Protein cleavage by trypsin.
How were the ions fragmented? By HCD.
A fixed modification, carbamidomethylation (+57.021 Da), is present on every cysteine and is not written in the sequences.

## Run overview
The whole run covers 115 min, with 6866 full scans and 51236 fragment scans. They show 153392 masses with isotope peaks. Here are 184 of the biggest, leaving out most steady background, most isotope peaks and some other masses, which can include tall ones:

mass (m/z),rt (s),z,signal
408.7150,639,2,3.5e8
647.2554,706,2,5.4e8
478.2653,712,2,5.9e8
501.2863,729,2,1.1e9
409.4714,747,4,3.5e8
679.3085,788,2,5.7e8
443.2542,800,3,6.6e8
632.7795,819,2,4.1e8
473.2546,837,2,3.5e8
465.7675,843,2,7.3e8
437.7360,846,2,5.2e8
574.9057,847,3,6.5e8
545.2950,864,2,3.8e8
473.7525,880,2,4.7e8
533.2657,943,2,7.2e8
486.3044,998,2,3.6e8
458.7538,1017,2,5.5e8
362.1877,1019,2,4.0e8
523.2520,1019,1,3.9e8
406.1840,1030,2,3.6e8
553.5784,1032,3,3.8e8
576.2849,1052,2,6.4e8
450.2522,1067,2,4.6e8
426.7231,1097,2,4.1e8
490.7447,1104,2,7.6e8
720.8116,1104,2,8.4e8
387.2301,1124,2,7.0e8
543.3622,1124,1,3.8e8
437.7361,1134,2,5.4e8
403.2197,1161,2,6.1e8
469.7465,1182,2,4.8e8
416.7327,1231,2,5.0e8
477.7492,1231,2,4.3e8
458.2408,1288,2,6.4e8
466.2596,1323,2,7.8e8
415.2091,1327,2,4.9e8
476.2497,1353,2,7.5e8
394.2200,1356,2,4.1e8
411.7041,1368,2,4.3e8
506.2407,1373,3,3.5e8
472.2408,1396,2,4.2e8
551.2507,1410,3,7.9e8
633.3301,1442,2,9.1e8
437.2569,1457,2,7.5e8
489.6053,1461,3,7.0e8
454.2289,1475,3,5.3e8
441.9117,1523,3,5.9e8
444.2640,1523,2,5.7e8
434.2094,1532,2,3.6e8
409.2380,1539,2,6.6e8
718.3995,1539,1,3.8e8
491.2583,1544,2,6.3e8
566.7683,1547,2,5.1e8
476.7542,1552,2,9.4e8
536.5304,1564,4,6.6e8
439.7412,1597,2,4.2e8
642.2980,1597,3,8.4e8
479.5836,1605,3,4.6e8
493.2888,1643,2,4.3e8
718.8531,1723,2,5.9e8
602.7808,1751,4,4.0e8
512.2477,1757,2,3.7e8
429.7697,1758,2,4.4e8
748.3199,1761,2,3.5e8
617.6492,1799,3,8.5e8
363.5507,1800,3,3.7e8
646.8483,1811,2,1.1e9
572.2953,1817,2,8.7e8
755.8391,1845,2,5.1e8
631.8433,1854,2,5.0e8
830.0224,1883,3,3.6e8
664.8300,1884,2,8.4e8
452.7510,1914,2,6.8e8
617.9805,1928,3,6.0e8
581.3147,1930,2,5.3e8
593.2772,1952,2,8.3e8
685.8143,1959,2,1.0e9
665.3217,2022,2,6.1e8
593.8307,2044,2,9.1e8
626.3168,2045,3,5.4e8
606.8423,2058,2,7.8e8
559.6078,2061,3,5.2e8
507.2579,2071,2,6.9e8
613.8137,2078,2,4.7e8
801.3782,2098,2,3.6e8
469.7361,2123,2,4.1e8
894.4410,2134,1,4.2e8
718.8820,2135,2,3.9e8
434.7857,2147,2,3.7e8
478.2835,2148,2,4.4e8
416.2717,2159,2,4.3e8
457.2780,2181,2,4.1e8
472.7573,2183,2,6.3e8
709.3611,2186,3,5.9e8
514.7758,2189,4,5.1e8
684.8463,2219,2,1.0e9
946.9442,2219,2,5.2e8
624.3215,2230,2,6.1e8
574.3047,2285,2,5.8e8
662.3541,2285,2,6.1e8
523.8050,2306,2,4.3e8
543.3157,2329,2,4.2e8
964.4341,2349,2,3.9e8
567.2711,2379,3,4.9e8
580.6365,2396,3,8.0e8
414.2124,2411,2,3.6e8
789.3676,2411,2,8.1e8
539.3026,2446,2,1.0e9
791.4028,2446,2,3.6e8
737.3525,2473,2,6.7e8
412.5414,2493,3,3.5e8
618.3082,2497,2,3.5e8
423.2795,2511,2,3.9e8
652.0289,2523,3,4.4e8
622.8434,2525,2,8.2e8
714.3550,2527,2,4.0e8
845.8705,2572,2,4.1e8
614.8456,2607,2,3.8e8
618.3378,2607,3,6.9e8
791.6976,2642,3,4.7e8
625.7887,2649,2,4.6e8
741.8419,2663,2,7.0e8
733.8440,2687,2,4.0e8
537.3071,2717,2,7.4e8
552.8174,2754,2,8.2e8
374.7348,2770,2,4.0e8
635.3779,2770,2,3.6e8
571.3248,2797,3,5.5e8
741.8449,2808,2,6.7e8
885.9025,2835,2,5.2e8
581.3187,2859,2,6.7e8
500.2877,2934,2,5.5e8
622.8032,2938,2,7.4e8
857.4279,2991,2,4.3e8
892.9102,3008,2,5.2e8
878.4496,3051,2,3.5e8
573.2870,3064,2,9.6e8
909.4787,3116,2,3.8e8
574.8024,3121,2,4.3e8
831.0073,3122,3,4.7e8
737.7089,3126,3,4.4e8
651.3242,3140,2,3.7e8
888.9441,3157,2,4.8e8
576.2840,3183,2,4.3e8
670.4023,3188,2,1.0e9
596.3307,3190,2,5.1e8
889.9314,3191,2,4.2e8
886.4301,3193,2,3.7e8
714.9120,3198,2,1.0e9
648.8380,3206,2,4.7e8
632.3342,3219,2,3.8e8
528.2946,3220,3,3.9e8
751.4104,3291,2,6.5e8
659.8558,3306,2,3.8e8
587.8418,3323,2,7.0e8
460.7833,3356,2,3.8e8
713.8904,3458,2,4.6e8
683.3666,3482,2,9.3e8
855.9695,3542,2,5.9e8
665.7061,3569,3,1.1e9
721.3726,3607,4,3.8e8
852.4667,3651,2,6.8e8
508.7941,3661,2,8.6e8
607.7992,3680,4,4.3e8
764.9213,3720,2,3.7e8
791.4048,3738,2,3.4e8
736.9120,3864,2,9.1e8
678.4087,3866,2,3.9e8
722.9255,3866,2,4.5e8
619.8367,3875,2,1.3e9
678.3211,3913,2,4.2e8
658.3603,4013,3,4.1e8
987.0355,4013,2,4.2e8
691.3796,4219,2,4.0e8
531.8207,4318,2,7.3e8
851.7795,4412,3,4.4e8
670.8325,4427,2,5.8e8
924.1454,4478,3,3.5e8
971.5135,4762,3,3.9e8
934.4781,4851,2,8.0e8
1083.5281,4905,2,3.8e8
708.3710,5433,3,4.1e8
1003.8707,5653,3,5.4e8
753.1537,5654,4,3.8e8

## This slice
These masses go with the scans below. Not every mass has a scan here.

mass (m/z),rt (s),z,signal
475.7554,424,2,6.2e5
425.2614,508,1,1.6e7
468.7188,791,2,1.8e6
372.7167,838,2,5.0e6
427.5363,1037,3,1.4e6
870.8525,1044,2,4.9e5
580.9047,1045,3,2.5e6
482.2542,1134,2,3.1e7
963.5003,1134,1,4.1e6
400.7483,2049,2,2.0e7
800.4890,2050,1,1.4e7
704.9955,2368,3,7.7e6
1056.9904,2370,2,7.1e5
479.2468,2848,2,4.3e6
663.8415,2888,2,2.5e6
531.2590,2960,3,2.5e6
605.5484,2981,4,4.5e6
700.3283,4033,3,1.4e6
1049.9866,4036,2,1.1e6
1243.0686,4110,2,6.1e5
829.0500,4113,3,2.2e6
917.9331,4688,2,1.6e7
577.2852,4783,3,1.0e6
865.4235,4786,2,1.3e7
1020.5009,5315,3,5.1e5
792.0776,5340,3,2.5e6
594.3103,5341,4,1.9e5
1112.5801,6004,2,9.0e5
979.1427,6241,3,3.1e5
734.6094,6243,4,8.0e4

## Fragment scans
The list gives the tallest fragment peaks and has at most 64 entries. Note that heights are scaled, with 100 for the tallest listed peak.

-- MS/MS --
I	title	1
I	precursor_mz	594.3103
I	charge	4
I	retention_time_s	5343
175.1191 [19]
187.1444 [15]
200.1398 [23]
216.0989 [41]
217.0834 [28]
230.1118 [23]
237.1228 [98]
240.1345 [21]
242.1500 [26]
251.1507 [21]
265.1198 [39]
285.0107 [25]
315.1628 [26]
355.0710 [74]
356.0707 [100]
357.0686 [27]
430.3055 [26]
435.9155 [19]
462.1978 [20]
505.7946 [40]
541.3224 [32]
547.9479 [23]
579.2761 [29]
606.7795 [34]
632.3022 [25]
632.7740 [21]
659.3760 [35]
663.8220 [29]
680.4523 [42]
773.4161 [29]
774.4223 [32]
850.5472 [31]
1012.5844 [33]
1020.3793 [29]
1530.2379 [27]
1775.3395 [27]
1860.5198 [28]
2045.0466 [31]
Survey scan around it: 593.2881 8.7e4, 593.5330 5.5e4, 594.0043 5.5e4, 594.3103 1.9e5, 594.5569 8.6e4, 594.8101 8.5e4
Annotated peaks: {"430.3055": "y4", "680.4523": "y6 +LH", "850.5472": "y8 +GL", "505.7946": "y9²⁺ +C", "541.3224": "y10²⁺ +A", "265.1198": "b2 +TY", "579.2761": "b5 +SQV", "462.1978": "b4-H2O", "632.3022": "b6-H2O", "237.1228": "a2"}
Proposed peptide: TYSQVATDAENLACGLLHLGLK
How sure: 90%
Close rivals: none found

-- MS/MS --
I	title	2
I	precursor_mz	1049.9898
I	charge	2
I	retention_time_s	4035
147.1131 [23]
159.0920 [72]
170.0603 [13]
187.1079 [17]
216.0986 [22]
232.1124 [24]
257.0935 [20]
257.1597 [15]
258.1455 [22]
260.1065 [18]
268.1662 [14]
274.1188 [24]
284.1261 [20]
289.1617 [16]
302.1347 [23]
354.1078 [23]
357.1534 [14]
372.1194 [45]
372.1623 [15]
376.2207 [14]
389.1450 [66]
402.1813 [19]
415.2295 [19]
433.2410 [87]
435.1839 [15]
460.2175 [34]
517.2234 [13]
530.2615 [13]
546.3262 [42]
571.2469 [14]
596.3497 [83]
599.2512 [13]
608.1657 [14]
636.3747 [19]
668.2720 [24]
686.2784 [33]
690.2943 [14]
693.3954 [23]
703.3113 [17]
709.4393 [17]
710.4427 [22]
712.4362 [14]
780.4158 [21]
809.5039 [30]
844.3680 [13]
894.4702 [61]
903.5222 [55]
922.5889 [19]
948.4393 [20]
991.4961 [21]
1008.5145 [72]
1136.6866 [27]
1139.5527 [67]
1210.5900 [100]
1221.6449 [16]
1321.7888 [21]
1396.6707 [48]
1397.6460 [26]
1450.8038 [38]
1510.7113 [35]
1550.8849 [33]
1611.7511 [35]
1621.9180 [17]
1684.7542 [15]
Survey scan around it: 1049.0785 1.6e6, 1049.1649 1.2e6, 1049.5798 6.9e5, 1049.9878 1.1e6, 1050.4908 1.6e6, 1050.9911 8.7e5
Annotated peaks: {"147.1131": "y1 +K", "376.2207": "y3 +TQ", "433.2410": "y4 +G", "546.3262": "y5 +L", "693.3954": "y6 +F", "894.4702": "y9 +GGS", "1008.5145": "y10 +N", "1139.5527": "y11 +M", "1210.5900": "y12 +A", "1396.6707": "y13 +W", "1510.7113": "y14 +N", "1611.7511": "y15 +T", "274.1188": "b2 +WS", "389.1450": "b3 +D", "703.3113": "b6 +VTN", "257.1597": "y2-H2O", "258.1455": "y2-NH3", "415.2295": "y4-H2O", "948.4393": "y18-NH3²⁺", "571.2469": "b5-H2O", "686.2784": "b6-NH3", "216.0986": "internal TN", "284.1261": "internal SDV-H2O", "302.1347": "internal SDV", "159.0920": "immonium W"}
Proposed peptide: WSDVTNWAMNGGSFLGTQK
How sure: 99%
Close rivals: none found

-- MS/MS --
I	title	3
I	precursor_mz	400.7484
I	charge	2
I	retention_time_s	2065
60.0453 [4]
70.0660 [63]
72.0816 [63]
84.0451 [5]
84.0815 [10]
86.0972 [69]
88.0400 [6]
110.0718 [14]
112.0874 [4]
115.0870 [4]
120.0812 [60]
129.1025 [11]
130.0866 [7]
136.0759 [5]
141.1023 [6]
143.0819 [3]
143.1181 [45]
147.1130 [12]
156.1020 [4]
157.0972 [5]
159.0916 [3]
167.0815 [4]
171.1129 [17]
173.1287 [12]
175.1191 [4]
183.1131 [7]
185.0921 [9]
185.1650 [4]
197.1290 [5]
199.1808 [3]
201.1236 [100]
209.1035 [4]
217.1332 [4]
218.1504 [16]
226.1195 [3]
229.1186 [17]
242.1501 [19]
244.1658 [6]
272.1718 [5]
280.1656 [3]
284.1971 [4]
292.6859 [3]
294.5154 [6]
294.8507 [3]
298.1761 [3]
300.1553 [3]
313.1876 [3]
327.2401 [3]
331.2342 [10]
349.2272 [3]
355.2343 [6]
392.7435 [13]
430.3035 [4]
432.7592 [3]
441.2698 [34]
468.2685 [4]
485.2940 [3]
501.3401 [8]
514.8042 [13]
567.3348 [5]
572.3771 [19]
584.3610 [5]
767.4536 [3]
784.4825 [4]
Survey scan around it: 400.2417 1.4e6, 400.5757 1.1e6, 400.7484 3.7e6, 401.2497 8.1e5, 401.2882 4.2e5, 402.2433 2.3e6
Annotated peaks: {"147.1130": "y1 +K", "218.1504": "y2 +A", "331.2342": "y3 +I", "430.3035": "y4 +V", "501.3401": "y5 +A", "572.3771": "y6 +A", "229.1186": "b2 +DL", "300.1553": "b3 +A", "129.1025": "y1-H2O", "130.0866": "y1-NH3", "88.0400": "a1", "201.1236": "a2", "115.0870": "internal AA-CO", "143.0819": "internal AA", "143.1181": "internal AV-CO", "171.1129": "internal AV", "242.1501": "internal AAV", "284.1971": "internal AVI", "355.2343": "internal LAAV", "72.0816": "immonium V", "84.0815": "immonium K-NH3", "86.0972": "immonium L/I"}
Proposed peptide: DLAAVIAK
How sure: 99%
Close rivals: none found

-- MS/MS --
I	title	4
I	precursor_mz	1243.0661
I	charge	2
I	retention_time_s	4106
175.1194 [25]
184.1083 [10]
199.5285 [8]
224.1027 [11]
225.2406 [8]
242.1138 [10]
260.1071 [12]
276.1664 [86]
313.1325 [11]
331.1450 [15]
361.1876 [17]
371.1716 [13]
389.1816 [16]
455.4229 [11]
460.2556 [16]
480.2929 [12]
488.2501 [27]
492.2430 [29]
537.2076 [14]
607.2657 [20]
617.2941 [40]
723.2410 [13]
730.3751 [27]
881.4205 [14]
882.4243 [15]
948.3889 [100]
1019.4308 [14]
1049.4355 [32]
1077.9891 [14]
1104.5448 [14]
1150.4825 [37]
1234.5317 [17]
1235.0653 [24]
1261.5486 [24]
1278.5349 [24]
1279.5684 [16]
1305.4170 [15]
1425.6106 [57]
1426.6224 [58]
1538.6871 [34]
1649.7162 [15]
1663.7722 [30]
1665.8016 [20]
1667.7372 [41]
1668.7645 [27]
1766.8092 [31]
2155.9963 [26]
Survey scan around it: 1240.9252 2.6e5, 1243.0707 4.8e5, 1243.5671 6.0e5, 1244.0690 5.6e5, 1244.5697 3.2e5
Annotated peaks: {"175.1194": "y1 +R", "276.1664": "y2 +T", "492.2430": "y4 +TD", "607.2657": "y5 +D", "948.3889": "y8 +PED", "1049.4355": "y9 +T", "1150.4825": "y10 +T", "1278.5349": "y11 +Q", "1425.6106": "y12 +F", "1538.6871": "y13 +I", "1667.7372": "y14 +E", "1766.8092": "y15 +V", "1077.9891": "y19²⁺", "260.1071": "b2 +QM", "331.1450": "b3 +A", "1649.7162": "y14-H2O", "313.1325": "b3-H2O", "1234.5317": "p-NH3²⁺", "224.1027": "internal PGS-H2O", "242.1138": "internal PGS", "389.1816": "internal PGSF", "488.2501": "internal PGSFV", "617.2941": "internal PGSFVE", "1426.6224": "y12 M+1"}
Proposed peptide: QMAPGSFVEIFQTTPEDDTDTR
How sure: 99%
Close rivals: none found

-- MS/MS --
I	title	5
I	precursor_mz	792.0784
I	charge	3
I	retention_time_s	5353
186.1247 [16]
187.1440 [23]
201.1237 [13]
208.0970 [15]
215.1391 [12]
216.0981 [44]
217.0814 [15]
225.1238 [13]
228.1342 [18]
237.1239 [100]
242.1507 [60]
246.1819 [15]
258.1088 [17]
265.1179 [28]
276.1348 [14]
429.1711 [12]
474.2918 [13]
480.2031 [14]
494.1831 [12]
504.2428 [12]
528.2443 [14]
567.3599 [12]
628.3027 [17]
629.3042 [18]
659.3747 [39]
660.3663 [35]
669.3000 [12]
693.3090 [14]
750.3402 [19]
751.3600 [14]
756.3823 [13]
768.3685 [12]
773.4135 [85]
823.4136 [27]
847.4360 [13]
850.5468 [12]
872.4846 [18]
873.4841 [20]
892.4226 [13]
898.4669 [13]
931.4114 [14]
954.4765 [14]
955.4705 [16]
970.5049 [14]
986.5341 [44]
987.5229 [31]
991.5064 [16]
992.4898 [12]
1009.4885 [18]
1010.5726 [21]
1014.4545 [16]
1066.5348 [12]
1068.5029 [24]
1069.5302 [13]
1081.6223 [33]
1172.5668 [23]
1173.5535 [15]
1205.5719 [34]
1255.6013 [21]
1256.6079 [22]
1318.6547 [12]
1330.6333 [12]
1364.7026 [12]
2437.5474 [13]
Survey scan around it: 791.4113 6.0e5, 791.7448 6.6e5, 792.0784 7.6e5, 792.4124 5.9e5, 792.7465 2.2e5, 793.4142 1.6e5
Annotated peaks: {"567.3599": "y5", "850.5468": "y8 +GLL", "1010.5726": "y9 +C", "1081.6223": "y10 +A", "898.4669": "y17²⁺", "265.1179": "b2 +TY", "480.2031": "b4 +SQ", "751.3600": "b7 +VAT", "237.1239": "a2"}
Proposed peptide: TYSQVATDAENLACGLLHLGLK
How sure: 90%
Close rivals: none found

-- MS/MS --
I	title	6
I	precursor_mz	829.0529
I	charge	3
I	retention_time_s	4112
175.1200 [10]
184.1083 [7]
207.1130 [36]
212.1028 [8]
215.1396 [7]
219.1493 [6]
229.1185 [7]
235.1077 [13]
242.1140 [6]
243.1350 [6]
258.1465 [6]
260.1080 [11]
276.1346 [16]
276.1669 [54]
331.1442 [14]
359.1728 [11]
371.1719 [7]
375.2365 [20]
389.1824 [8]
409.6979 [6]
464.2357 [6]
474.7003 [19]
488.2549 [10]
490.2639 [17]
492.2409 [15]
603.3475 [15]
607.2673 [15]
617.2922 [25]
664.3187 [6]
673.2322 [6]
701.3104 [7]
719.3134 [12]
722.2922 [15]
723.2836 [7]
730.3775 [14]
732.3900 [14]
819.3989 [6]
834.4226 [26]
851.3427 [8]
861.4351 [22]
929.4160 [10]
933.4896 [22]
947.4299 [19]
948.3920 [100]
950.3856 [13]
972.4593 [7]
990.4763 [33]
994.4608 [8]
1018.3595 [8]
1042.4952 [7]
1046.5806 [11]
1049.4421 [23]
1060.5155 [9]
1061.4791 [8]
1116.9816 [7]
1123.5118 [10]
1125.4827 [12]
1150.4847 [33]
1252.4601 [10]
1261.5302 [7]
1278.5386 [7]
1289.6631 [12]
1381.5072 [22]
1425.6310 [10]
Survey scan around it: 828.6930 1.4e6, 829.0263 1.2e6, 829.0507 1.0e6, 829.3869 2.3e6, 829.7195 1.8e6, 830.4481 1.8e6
Same neutral mass as scan 4, in a different charge state and at about the same time. Shared peaks include scan 4's y2, y4, y5, y8, y9, y10, y11 and y12.
Annotated peaks: {"175.1200": "y1 +R", "276.1669": "y2 +T", "492.2409": "y4 +TD", "607.2673": "y5 +D", "722.2922": "y6 +D", "851.3427": "y7 +E", "948.3920": "y8 +P", "474.7003": "y8²⁺", "1049.4421": "y9 +T", "1150.4847": "y10 +T", "1278.5386": "y11 +Q", "1425.6310": "y12 +F", "260.1080": "b2 +QM", "331.1442": "b3 +A", "719.3134": "b7", "947.4299": "b9 +VE", "1060.5155": "b10 +I", "1261.5302": "y11-NH3", "701.3104": "b7-H2O", "929.4160": "b9-H2O", "1042.4952": "b10-H2O", "207.1130": "internal SF-CO", "215.1396": "internal EI-CO", "229.1185": "internal VE", "235.1077": "internal SF", "242.1140": "internal PGS", "243.1350": "internal EI", "276.1346": "internal FQ", "389.1824": "internal PGSF", "488.2549": "internal PGSFV", "490.2639": "internal IFQT", "617.2922": "internal PGSFVE", "673.2322": "internal PEDDTD"}
Proposed peptide: QMAPGSFVEIFQTTPEDDTDTR
How sure: 90%
Close rivals: none found

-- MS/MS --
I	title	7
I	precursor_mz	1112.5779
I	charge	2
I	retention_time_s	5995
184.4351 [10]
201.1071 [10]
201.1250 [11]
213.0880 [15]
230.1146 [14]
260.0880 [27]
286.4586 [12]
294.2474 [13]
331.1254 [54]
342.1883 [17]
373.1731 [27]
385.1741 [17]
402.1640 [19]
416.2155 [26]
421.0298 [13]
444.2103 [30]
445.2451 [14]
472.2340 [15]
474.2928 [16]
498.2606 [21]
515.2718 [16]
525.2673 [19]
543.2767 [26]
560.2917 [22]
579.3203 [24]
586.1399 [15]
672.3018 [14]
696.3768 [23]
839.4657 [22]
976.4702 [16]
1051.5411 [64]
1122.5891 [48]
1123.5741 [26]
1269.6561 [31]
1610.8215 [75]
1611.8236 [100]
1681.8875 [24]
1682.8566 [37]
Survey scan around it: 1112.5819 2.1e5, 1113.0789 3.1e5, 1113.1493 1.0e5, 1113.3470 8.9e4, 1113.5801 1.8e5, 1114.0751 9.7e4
Annotated peaks: {"579.3203": "y5", "839.4657": "y7 +LF", "1051.5411": "y9 +PD", "1122.5891": "y10 +A", "1269.6561": "y11 +F", "1610.8215": "y14 +PML", "1681.8875": "y15 +A", "331.1254": "b4", "444.2103": "b5 +L", "543.2767": "b6 +V", "525.2673": "b6-H2O", "416.2155": "a5", "213.0880": "internal PD", "260.0880": "internal SGD", "342.1883": "internal PML", "373.1731": "internal SGDL", "560.2917": "internal PMLFA", "1611.8236": "y14 M+1"}
Proposed peptide: ASGDLVAPMLFAPDLFFGDLK
How sure: 90%
Close rivals: none found

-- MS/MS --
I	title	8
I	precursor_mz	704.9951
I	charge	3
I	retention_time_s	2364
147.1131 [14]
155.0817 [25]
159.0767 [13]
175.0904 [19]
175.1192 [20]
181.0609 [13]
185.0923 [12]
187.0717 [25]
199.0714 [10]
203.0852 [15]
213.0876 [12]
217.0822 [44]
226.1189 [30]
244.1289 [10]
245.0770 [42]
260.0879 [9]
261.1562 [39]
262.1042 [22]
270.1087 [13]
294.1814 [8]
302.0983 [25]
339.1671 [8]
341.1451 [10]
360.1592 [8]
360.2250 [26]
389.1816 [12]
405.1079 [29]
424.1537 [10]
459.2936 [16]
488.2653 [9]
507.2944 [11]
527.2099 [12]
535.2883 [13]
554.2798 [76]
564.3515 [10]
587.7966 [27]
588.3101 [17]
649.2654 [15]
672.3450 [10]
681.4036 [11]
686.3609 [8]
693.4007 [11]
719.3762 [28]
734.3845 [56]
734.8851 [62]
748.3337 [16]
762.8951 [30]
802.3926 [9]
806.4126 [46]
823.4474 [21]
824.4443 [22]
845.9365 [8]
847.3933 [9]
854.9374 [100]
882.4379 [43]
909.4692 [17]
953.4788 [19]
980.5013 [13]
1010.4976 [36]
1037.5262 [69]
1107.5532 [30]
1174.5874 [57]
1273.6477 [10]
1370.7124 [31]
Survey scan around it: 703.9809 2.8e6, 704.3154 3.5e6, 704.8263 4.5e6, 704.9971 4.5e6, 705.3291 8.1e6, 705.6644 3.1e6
Annotated peaks: {"175.1192": "y1 +R", "564.3515": "y4 +YLL", "693.4007": "y5 +E", "909.4692": "y7 +SE", "980.5013": "y8 +A", "1037.5262": "y9 +G", "1174.5874": "y10 +H", "587.7966": "y10²⁺", "1273.6477": "y11 +V", "1370.7124": "y12 +P", "734.3845": "y13²⁺ +P", "762.8951": "y14²⁺ +G", "806.4126": "y15²⁺ +S", "854.9374": "y16²⁺ +P", "245.0770": "b2 +DE", "405.1079": "b3 +C", "845.9365": "y16-H2O²⁺", "217.0822": "a2", "155.0817": "internal GP", "159.0767": "internal AS", "185.0923": "internal PS", "294.1814": "internal PPV", "339.1671": "internal PSGP", "488.2653": "internal PPVHG", "535.2883": "internal PSGPPV", "734.8851": "y13²⁺ M+1"}
Proposed peptide: DECPSGPPVHGASEEYLLR
How sure: 99%
Close rivals: none found

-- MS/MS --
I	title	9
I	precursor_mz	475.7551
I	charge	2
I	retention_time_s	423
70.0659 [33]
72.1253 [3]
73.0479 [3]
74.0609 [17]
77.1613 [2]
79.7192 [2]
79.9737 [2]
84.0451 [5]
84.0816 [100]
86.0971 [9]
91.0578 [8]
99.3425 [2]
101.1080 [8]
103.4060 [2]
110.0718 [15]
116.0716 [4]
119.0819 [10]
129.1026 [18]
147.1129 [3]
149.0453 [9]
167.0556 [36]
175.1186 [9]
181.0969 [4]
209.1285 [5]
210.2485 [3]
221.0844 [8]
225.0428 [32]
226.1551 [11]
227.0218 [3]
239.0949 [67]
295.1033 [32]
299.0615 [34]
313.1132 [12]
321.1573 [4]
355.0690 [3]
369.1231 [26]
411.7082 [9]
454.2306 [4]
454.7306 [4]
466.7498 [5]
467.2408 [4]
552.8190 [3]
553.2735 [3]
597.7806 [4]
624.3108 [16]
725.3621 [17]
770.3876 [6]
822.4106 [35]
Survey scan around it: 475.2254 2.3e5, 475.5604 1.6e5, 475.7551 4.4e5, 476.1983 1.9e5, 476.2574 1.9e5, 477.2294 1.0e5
Annotated peaks: {"175.1186": "y1 +R", "553.2735": "y4 +TNY", "624.3108": "y5 +A", "725.3621": "y6 +T", "822.4106": "y7 +P", "411.7082": "y7²⁺", "226.1551": "b2 +KP", "321.1573": "y2-NH3", "209.1285": "b2-NH3", "101.1080": "a1", "466.7498": "p-H2O²⁺", "467.2408": "p-NH3²⁺", "70.0659": "immonium P", "74.0609": "immonium T", "84.0816": "immonium K-NH3"}
Proposed peptide: KPTATNYR
How sure: 90%
Close rivals: none found

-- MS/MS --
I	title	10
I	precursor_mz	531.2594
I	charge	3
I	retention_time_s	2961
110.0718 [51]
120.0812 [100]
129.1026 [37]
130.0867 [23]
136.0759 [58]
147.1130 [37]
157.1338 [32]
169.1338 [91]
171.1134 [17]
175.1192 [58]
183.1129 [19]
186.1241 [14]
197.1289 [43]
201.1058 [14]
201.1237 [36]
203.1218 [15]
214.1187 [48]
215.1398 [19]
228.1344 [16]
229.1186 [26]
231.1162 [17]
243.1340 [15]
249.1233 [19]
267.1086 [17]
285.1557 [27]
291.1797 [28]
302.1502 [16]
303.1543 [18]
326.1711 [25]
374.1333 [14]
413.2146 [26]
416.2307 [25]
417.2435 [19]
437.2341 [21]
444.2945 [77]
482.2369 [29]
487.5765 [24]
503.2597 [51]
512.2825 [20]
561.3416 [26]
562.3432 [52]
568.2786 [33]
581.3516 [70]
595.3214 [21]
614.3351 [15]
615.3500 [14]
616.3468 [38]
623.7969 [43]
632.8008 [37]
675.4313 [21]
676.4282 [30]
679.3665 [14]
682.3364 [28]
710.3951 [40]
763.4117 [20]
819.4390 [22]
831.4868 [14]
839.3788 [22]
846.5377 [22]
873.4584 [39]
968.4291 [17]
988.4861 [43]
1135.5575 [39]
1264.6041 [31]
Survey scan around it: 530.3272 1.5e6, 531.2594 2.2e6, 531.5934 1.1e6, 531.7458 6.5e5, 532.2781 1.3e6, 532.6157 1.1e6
Annotated peaks: {"175.1192": "y1 +R", "444.2945": "y4 +GLV", "581.3516": "y5 +H", "291.1797": "y5²⁺", "710.3951": "y6 +E", "873.4584": "y7 +Y", "437.2341": "y7²⁺", "988.4861": "y8 +D", "1135.5575": "y9 +F", "568.2786": "y9²⁺", "1264.6041": "y10 +E", "632.8008": "y10²⁺", "682.3364": "y11²⁺ +V", "487.5765": "y12³⁺ +P", "623.7969": "y10-H2O²⁺", "201.1058": "a2", "169.1338": "internal PV-CO", "171.1134": "internal GL", "197.1289": "internal PV", "201.1237": "internal VE-CO", "229.1186": "internal VE", "267.1086": "internal EH", "326.1711": "internal PVE", "110.0718": "immonium H", "120.0812": "immonium F", "136.0759": "immonium Y"}
Proposed peptide: MPVEFDYEHGLVR
How sure: 99%
Close rivals: none found

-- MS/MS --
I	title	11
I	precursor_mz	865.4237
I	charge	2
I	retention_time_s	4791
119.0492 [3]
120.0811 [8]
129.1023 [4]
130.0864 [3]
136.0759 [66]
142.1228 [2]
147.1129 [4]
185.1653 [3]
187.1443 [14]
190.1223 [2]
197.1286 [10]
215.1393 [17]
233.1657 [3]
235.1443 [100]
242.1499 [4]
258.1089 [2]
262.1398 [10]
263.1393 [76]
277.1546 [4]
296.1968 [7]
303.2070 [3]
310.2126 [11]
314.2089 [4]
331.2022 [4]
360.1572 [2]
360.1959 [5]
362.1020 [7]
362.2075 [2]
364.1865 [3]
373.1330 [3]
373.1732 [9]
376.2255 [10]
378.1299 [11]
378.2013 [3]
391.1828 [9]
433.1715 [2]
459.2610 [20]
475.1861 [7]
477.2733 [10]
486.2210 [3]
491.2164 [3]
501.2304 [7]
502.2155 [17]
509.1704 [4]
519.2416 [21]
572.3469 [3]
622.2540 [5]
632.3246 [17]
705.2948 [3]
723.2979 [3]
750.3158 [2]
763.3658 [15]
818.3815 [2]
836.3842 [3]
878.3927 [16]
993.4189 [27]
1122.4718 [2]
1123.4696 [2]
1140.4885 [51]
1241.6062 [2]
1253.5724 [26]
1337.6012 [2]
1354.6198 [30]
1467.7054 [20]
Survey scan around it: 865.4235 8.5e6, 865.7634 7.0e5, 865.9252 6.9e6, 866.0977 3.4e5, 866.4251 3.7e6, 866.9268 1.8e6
Annotated peaks: {"147.1129": "y1 +K", "262.1398": "y2 +D", "391.1828": "y3 +E", "519.2416": "y4 +Q", "632.3246": "y5 +L", "763.3658": "y6 +M", "878.3927": "y7 +D", "993.4189": "y8 +D", "1140.4885": "y9 +F", "1253.5724": "y10 +L", "1354.6198": "y11 +T", "1467.7054": "y12 +L", "263.1393": "b2 +YV", "376.2255": "b3 +L", "477.2733": "b4 +T", "129.1023": "y1-H2O", "130.0864": "y1-NH3", "373.1732": "y3-H2O", "501.2304": "y4-H2O", "502.2155": "y4-NH3", "1122.4718": "y9-H2O", "1123.4696": "y9-NH3", "1337.6012": "y11-NH3", "459.2610": "b4-H2O", "572.3469": "b5-H2O", "235.1443": "a2", "187.1443": "internal LT-CO", "197.1286": "internal LT-H2O", "215.1393": "internal LT", "242.1499": "internal LQ", "258.1089": "internal QE", "296.1968": "internal VLT-H2O", "314.2089": "internal VLT", "360.1572": "internal DML", "362.1020": "internal DDM", "362.2075": "internal TLF", "373.1330": "internal QED", "378.1299": "internal FDD", "475.1861": "internal DDML", "486.2210": "internal LQED", "491.2164": "internal LFDD", "509.1704": "internal FDDM", "120.0811": "immonium F", "136.0759": "immonium Y"}
Proposed peptide: YVLTLFDDMLQEDK
How sure: 99%
Close rivals: none found

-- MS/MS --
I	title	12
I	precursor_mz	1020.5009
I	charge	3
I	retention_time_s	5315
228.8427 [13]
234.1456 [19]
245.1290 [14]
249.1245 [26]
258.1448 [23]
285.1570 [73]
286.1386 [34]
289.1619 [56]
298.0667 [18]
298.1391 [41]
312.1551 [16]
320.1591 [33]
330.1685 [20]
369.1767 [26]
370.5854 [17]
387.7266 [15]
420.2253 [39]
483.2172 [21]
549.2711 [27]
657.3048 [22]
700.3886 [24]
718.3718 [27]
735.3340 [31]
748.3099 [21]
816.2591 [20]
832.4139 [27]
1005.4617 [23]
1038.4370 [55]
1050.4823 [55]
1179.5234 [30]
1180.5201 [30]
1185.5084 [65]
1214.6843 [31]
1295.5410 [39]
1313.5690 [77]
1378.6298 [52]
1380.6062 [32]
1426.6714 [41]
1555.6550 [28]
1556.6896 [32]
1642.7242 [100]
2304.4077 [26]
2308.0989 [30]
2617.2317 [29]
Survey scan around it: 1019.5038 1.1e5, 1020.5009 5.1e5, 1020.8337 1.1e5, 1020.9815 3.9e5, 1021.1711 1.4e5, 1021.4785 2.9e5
Annotated peaks: {"289.1619": "y3 +GGR", "718.3718": "y7", "832.4139": "y8 +N", "1050.4823": "y10 +SM", "1179.5234": "y11 +E", "1378.6298": "y13 +AQ", "249.1245": "b2 +TF", "320.1591": "b3 +A", "298.1391": "internal PEA", "369.1767": "internal PEAA", "1180.5201": "y11 M+1"}
Proposed peptide: TFAFVEYEVPEAALLAQESMNGQMLGGR isolated at M+1
How sure: 90%
Close rivals: none found

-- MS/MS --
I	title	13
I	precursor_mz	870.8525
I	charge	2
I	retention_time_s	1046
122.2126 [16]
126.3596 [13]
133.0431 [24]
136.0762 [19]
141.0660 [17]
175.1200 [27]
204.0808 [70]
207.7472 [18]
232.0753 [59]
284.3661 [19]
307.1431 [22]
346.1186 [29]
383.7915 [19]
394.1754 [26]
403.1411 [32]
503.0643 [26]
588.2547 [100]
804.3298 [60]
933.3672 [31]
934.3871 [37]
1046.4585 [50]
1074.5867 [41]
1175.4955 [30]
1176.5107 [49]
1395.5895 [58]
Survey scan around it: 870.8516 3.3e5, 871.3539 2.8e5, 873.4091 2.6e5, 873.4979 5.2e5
Annotated peaks: {"307.1431": "y2 +CK", "394.1754": "y3 +S", "588.2547": "y5 +GH", "804.3298": "y7 +TD", "933.3672": "y8 +E", "1046.4585": "y9 +L", "1175.4955": "y10 +E", "1395.5895": "y12 +GY", "232.0753": "b2 +CA", "346.1186": "b3 +N", "403.1411": "b4 +G", "133.0431": "a1", "204.0808": "a2", "136.0762": "immonium Y"}
Proposed peptide: CANGYELETDGHSCK
How sure: 99%
Close rivals: none found

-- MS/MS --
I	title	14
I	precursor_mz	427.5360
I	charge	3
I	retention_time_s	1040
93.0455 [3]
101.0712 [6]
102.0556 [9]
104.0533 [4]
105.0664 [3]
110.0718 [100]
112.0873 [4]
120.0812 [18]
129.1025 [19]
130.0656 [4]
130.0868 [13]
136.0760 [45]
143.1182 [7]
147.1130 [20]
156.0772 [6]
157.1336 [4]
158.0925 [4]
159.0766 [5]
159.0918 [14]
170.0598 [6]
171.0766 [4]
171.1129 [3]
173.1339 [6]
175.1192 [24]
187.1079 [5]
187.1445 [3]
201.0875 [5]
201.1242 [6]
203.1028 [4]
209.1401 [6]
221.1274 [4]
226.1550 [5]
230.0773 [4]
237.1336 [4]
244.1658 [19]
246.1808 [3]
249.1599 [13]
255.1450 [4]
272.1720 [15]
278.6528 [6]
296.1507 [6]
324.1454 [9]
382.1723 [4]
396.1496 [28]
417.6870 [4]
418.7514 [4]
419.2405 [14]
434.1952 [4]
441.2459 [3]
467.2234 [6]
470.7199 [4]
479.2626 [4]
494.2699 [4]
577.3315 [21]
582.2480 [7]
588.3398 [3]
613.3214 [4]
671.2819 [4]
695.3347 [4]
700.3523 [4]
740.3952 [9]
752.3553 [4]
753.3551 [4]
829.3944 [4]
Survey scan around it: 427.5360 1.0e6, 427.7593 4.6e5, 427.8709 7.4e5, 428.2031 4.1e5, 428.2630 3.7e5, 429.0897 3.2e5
Annotated peaks: {"175.1192": "y1 +R", "272.1720": "y2 +P", "419.2405": "y3 +F", "278.6528": "y4²⁺ +H", "613.3214": "y5 +G", "700.3523": "y6 +S", "829.3944": "y7 +E", "324.1454": "b2 +HW", "158.0925": "y1-NH3", "255.1450": "y2-NH3", "470.7199": "y8-NH3²⁺", "434.1952": "b3-H2O", "296.1507": "a2", "101.0712": "immonium Q", "102.0556": "immonium E", "110.0718": "immonium H", "112.0873": "immonium R-NH3", "120.0812": "immonium F", "159.0918": "immonium W"}
Proposed peptide: HWQESGHFPR
How sure: 99%
Close rivals: none found

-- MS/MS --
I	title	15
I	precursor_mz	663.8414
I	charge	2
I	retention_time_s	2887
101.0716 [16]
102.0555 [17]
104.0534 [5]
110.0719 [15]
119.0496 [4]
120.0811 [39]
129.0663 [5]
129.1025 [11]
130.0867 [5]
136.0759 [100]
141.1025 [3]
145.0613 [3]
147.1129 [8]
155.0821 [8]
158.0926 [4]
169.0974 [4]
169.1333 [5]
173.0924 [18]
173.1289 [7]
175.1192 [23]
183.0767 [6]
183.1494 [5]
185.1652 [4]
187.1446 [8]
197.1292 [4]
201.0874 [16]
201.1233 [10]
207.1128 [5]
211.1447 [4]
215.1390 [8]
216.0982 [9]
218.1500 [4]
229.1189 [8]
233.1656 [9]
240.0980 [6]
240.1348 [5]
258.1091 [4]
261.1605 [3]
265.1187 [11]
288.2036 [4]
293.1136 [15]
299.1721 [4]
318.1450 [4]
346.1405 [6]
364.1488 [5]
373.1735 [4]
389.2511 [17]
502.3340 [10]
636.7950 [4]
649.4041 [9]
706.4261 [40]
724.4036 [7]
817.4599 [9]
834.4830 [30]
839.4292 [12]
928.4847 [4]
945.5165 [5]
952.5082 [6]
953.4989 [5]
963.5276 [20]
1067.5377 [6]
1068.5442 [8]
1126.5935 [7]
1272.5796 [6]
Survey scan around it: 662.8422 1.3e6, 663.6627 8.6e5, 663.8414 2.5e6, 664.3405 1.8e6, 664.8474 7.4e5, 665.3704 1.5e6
Annotated peaks: {"175.1192": "y1 +R", "288.2036": "y2 +L", "389.2511": "y3 +T", "502.3340": "y4 +I", "649.4041": "y5 +F", "706.4261": "y6 +G", "834.4830": "y7 +Q", "963.5276": "y8 +E", "1126.5935": "y9 +Y", "201.0874": "b2 +EA", "364.1488": "b3 +Y", "158.0926": "y1-NH3", "817.4599": "y7-NH3", "945.5165": "y8-H2O", "183.0767": "b2-H2O", "346.1405": "b3-H2O", "102.0555": "a1", "173.0924": "a2", "187.1446": "internal IT-CO", "197.1292": "internal IT-H2O", "215.1390": "internal IT", "233.1656": "internal FI-CO", "240.0980": "internal EQ-H2O", "258.1091": "internal EQ", "261.1605": "internal FI", "265.1187": "internal YE-CO", "293.1136": "internal YE", "101.0716": "immonium Q", "120.0811": "immonium F", "136.0759": "immonium Y"}
Proposed peptide: EAYEQGFITLR
How sure: 99%
Close rivals: none found
Probable co-eluting peptide: GSIDIDYTLATR [z=2] - b2 145.0613, b4 373.1735, y6 724.4036, y7 839.4292, y8 952.5082, y9 1067.5377

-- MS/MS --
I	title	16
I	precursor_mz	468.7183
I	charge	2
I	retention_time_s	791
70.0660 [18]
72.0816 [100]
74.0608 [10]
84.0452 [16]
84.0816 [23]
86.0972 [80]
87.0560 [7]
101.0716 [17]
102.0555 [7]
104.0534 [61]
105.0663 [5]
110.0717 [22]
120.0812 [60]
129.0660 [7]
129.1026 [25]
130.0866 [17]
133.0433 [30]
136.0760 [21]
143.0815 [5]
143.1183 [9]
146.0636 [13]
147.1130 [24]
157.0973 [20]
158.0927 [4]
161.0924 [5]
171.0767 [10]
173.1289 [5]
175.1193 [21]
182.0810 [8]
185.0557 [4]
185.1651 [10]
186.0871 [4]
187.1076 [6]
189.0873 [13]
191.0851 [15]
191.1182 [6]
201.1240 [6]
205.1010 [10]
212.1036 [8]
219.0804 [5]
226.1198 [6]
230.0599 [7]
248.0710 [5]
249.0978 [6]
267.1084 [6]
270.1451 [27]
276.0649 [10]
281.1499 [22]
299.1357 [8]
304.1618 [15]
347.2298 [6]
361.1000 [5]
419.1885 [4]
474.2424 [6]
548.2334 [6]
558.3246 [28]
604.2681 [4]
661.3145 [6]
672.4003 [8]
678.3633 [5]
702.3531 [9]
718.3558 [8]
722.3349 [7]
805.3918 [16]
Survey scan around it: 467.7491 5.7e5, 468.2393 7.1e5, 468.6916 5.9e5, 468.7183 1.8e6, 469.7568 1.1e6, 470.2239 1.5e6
Annotated peaks: {"147.1130": "y1 +K", "347.2298": "y3 +SL", "558.3246": "y5 +PN", "718.3558": "y6 +C", "805.3918": "y7 +S", "219.0804": "b2 +MS", "129.1026": "y1-H2O", "130.0866": "y1-NH3", "361.1000": "b3-H2O", "191.0851": "a2", "299.1357": "internal PNS", "70.0660": "immonium P", "84.0816": "immonium K-NH3", "86.0972": "immonium L/I", "87.0560": "immonium N", "104.0534": "immonium M", "133.0433": "immonium C(cam)"}
Proposed peptide: MSCPNSLK
How sure: 99%
Close rivals: none found

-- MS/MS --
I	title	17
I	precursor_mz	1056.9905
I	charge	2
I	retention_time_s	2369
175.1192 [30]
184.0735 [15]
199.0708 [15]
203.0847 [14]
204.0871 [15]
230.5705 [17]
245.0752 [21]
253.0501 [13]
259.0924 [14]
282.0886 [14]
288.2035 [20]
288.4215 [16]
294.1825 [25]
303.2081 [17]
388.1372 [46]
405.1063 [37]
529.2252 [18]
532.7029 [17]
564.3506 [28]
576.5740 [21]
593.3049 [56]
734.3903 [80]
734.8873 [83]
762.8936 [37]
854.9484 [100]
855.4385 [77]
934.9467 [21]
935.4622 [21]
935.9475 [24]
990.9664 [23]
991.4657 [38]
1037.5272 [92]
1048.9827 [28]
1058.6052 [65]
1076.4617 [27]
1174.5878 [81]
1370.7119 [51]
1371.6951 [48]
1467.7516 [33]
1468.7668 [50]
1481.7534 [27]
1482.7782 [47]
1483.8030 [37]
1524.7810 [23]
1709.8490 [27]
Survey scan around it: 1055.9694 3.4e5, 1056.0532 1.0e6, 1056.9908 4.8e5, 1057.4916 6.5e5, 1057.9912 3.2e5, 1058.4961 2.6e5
The same neutral mass as scan 8, at another charge and at about the same time. Shared peaks include scan 8's y1, y4, y9, y10, y12, y13²⁺, y14²⁺ and y16²⁺.
Annotated peaks: {"175.1192": "y1 +R", "288.2035": "y2 +L", "564.3506": "y4 +YL", "1037.5272": "y9", "1174.5878": "y10 +H", "1370.7119": "y12 +PV", "1467.7516": "y13 +P", "734.3903": "y13²⁺", "1524.7810": "y14 +G", "762.8936": "y14²⁺", "854.9484": "y16²⁺ +PS", "934.9467": "y17²⁺ +C", "245.0752": "b2 +DE", "405.1063": "b3 +C", "1076.4617": "b10", "990.9664": "y18-NH3²⁺", "259.0924": "internal EE", "294.1825": "internal PPV", "734.8873": "y13²⁺ M+1", "991.4657": "y18-NH3²⁺ M+1", "1468.7668": "y13 M+1"}
Proposed peptide: DECPSGPPVHGASEEYLLR
How sure: 99%
Close rivals: none found

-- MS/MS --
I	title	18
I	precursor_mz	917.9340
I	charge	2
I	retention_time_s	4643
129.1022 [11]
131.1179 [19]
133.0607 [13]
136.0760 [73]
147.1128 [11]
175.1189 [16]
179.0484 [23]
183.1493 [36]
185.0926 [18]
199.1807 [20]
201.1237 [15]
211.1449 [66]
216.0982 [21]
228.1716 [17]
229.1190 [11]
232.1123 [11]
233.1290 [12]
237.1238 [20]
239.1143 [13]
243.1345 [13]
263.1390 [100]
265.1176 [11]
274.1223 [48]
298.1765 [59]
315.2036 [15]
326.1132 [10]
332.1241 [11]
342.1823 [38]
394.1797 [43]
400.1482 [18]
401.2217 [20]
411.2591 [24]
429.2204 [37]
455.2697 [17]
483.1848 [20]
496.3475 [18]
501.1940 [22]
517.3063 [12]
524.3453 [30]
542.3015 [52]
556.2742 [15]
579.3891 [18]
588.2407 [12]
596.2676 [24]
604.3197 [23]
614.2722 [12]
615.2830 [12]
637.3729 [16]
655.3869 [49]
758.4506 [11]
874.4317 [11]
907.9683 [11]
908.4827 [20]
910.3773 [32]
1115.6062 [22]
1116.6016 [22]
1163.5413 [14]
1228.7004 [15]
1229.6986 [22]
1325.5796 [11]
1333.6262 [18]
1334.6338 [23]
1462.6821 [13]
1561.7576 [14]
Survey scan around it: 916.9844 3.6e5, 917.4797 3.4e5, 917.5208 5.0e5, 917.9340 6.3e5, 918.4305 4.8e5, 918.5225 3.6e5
Annotated peaks: {"147.1128": "y1 +K", "556.2742": "y4 +FFD", "1163.5413": "y9", "1333.6262": "y11 +GL", "1462.6821": "y12 +E", "1561.7576": "y13 +V", "274.1223": "b2 +LC", "129.1022": "y1-H2O", "136.0760": "immonium Y", "1334.6338": "y11 M+1"}
Proposed peptide: LCVEGLDLSYEFFDK
How sure: 90%
Close rivals: none found

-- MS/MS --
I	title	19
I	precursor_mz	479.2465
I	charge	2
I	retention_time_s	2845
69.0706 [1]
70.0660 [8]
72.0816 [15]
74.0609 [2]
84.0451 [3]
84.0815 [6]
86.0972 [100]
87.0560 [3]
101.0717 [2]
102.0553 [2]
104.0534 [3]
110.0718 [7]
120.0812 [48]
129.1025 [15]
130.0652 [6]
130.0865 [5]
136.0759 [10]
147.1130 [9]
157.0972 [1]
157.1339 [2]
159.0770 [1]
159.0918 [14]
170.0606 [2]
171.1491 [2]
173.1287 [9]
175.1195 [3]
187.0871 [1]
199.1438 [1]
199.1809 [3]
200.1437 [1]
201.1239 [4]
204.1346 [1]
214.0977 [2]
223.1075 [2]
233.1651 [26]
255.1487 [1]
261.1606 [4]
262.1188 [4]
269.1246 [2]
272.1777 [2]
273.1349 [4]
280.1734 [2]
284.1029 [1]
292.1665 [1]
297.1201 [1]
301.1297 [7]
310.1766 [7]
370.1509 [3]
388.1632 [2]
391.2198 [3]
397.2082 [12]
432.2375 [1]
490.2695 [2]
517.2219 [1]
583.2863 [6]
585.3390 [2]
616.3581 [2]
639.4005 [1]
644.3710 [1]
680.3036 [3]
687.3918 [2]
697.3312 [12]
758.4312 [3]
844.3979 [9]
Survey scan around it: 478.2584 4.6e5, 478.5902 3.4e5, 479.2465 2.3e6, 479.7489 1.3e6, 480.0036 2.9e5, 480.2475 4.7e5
Annotated peaks: {"147.1130": "y1 +K", "310.1766": "y2 +Y", "397.2082": "y3 +S", "583.2863": "y4 +W", "697.3312": "y5 +N", "844.3979": "y6 +F", "261.1606": "b2 +LF", "129.1025": "y1-H2O", "130.0865": "y1-NH3", "292.1665": "y2-H2O", "680.3036": "y5-NH3", "233.1651": "a2", "262.1188": "internal FN", "273.1349": "internal NW-CO", "301.1297": "internal NW", "370.1509": "internal NWS-H2O", "388.1632": "internal NWS", "84.0815": "immonium K-NH3", "86.0972": "immonium L/I", "87.0560": "immonium N", "120.0812": "immonium F", "136.0759": "immonium Y", "159.0918": "immonium W"}
Proposed peptide: LFNWSYK
How sure: 99%
Close rivals: none found

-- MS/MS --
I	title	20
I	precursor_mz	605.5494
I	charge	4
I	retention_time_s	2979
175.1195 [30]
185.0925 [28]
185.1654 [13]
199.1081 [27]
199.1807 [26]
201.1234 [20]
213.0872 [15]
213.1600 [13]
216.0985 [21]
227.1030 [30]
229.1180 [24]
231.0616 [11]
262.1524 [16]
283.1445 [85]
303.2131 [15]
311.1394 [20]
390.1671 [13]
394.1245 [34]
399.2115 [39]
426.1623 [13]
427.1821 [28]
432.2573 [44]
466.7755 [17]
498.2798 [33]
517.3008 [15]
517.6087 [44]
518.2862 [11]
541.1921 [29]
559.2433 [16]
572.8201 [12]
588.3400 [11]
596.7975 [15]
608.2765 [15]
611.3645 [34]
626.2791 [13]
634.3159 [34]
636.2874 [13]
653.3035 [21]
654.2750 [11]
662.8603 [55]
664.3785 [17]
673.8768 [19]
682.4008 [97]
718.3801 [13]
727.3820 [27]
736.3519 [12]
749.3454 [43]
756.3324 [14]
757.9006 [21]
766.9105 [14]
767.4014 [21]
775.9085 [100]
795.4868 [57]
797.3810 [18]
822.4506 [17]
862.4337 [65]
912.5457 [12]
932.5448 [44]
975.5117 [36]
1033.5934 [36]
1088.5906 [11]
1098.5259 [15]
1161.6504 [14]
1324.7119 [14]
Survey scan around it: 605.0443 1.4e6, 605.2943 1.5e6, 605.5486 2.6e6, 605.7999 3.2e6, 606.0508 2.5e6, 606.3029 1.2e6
Annotated peaks: {"175.1195": "y1 +R", "262.1524": "y2 +S", "399.2115": "y3 +H", "498.2798": "y4 +V", "611.3645": "y5 +L", "682.4008": "y6 +A", "795.4868": "y7 +L", "932.5448": "y8 +H", "466.7755": "y8²⁺", "1033.5934": "y9 +T", "517.3008": "y9²⁺", "1161.6504": "y10 +Q", "1324.7119": "y11 +Y", "662.8603": "y11²⁺", "727.3820": "y12²⁺ +E", "775.9085": "y13²⁺ +P", "517.6087": "y13³⁺", "311.1394": "b2 +FY", "426.1623": "b3 +D", "541.1921": "b4 +D", "654.2750": "b5 +L", "572.8201": "y10-NH3²⁺", "718.3801": "y12-H2O²⁺", "766.9105": "y13-H2O²⁺", "767.4014": "y13-NH3²⁺", "283.1445": "a2", "626.2791": "a5", "185.1654": "internal LV-CO", "199.1081": "internal PE-CO", "201.1234": "internal DL-CO", "213.1600": "internal LV", "216.0985": "internal TN", "227.1030": "internal PE", "229.1180": "internal DL", "231.0616": "internal DD", "390.1671": "internal PEY", "394.1245": "internal YDD", "756.3324": "internal PEYQTH"}
Proposed peptide: FYDDLTNPEYQTHLALVHSR
How sure: 99%
Close rivals: none found

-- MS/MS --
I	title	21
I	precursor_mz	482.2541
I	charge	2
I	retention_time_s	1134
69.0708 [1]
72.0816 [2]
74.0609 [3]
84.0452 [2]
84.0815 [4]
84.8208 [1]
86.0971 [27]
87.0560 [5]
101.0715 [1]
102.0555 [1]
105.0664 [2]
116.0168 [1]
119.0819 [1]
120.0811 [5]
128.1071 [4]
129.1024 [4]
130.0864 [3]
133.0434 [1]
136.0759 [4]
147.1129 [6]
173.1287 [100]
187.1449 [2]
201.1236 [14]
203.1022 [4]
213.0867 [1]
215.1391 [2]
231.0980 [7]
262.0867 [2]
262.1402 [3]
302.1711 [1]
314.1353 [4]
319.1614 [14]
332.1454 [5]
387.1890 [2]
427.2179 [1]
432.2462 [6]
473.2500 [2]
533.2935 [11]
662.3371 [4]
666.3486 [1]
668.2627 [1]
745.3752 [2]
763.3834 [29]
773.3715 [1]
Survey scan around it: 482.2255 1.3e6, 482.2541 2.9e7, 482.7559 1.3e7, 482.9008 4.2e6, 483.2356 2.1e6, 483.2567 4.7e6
Annotated peaks: {"147.1129": "y1 +K", "262.1402": "y2 +D", "319.1614": "y3 +G", "432.2462": "y4 +I", "533.2935": "y5 +T", "662.3371": "y6 +E", "763.3834": "y7 +T", "201.1236": "b2 +SI", "302.1711": "b3 +T", "129.1024": "y1-H2O", "130.0864": "y1-NH3", "745.3752": "y7-H2O", "173.1287": "a2", "473.2500": "p-H2O²⁺", "187.1449": "internal IT-CO", "203.1022": "internal TE-CO", "213.0867": "internal TE-H2O", "215.1391": "internal IT", "231.0980": "internal TE", "314.1353": "internal TET-H2O", "332.1454": "internal TET", "387.1890": "internal TIGD", "74.0609": "immonium T", "84.0452": "immonium E-H2O", "84.0815": "immonium K-NH3", "86.0971": "immonium L/I", "102.0555": "immonium E"}
Proposed peptide: SITETIGDK
How sure: 99%
Close rivals: none found

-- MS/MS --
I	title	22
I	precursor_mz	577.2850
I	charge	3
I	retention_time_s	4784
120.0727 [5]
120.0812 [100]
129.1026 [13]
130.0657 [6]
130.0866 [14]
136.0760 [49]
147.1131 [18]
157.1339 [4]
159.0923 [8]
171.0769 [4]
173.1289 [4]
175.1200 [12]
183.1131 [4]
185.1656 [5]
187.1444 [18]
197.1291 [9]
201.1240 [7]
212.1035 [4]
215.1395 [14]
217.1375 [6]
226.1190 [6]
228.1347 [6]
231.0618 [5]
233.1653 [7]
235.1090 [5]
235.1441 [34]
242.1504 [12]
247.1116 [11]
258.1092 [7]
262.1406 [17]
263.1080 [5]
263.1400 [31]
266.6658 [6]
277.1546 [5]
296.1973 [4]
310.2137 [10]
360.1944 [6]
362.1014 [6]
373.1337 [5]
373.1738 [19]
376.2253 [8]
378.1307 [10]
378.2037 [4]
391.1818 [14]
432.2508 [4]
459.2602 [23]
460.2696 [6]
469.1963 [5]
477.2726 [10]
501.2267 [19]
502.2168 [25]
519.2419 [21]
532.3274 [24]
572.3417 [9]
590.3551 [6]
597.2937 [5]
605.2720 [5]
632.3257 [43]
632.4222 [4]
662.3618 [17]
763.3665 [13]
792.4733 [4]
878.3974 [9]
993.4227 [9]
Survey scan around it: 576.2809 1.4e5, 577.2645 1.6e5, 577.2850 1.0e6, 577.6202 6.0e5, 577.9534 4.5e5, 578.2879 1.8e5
Same neutral mass as scan 11, at another charge and at about the same time. Recurring here: scan 11's y1, y2, y3, y4, y5, y6, y7 and y8.
Annotated peaks: {"147.1131": "y1 +K", "262.1406": "y2 +D", "391.1818": "y3 +E", "519.2419": "y4 +Q", "632.3257": "y5 +L", "763.3665": "y6 +M", "878.3974": "y7 +D", "993.4227": "y8 +D", "263.1400": "b2 +YV", "376.2253": "b3 +L", "477.2726": "b4 +T", "590.3551": "b5 +L", "129.1026": "y1-H2O", "130.0866": "y1-NH3", "373.1738": "y3-H2O", "501.2267": "y4-H2O", "502.2168": "y4-NH3", "459.2602": "b4-H2O", "572.3417": "b5-H2O", "235.1441": "a2", "187.1444": "internal LT-CO", "197.1291": "internal LT-H2O", "215.1395": "internal LT", "231.0618": "internal DD", "242.1504": "internal LQ", "258.1092": "internal QE", "362.1014": "internal DDM", "373.1337": "internal QED", "378.1307": "internal FDD", "120.0812": "immonium F", "136.0760": "immonium Y"}
Proposed peptide: YVLTLFDDMLQEDK
How sure: 99%
Close rivals: none found

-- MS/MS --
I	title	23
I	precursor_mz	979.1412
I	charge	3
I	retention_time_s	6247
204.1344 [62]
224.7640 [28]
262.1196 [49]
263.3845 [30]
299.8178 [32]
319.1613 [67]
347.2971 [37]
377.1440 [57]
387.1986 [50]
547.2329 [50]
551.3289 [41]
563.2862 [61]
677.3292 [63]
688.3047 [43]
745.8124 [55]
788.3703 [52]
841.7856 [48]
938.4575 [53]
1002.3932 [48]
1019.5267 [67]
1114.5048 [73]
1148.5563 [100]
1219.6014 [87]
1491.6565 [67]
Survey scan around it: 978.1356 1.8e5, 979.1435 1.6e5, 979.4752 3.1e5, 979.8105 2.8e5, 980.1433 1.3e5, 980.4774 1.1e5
Annotated peaks: {"204.1344": "y2 +GK", "319.1613": "y3 +D", "563.2862": "y5 +MI", "677.3292": "y6 +N", "1019.5267": "y9 +TLQ", "1148.5563": "y10 +E", "1219.6014": "y11 +A", "262.1196": "b2 +FN", "1114.5048": "b9", "688.3047": "b11²⁺ +NF", "745.8124": "b12²⁺ +D", "788.3703": "y7-NH3", "377.1440": "internal NFD"}
Proposed peptide: FNFDHPDQINFDLLAETLQNMIDGK
How sure: 90%
Close rivals: none found

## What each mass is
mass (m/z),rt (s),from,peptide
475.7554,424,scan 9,KPTATNYR
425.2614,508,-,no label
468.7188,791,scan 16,MSCPNSLK
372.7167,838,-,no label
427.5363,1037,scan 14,HWQESGHFPR
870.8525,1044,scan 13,CANGYELETDGHSCK
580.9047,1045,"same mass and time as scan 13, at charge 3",CANGYELETDGHSCK
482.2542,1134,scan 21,SITETIGDK
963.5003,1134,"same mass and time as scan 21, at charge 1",SITETIGDK
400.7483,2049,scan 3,DLAAVIAK
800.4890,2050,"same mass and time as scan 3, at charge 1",DLAAVIAK
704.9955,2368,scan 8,DECPSGPPVHGASEEYLLR
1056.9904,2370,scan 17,DECPSGPPVHGASEEYLLR
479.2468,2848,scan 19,LFNWSYK
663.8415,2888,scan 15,EAYEQGFITLR
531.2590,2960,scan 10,MPVEFDYEHGLVR
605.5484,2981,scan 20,FYDDLTNPEYQTHLALVHSR
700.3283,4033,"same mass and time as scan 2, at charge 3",WSDVTNWAMNGGSFLGTQK
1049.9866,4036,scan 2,WSDVTNWAMNGGSFLGTQK
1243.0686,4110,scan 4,QMAPGSFVEIFQTTPEDDTDTR
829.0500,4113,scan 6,QMAPGSFVEIFQTTPEDDTDTR
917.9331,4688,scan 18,LCVEGLDLSYEFFDK
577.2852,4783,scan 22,YVLTLFDDMLQEDK
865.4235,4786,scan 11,YVLTLFDDMLQEDK
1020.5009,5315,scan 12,TFAFVEYEVPEAALLAQESMNGQMLGGR isolated at M+1
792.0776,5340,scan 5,TYSQVATDAENLACGLLHLGLK
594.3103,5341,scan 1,TYSQVATDAENLACGLLHLGLK
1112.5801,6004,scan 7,ASGDLVAPMLFAPDLFFGDLK
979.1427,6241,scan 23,FNFDHPDQINFDLLAETLQNMIDGK
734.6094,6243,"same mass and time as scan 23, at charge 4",FNFDHPDQINFDLLAETLQNMIDGK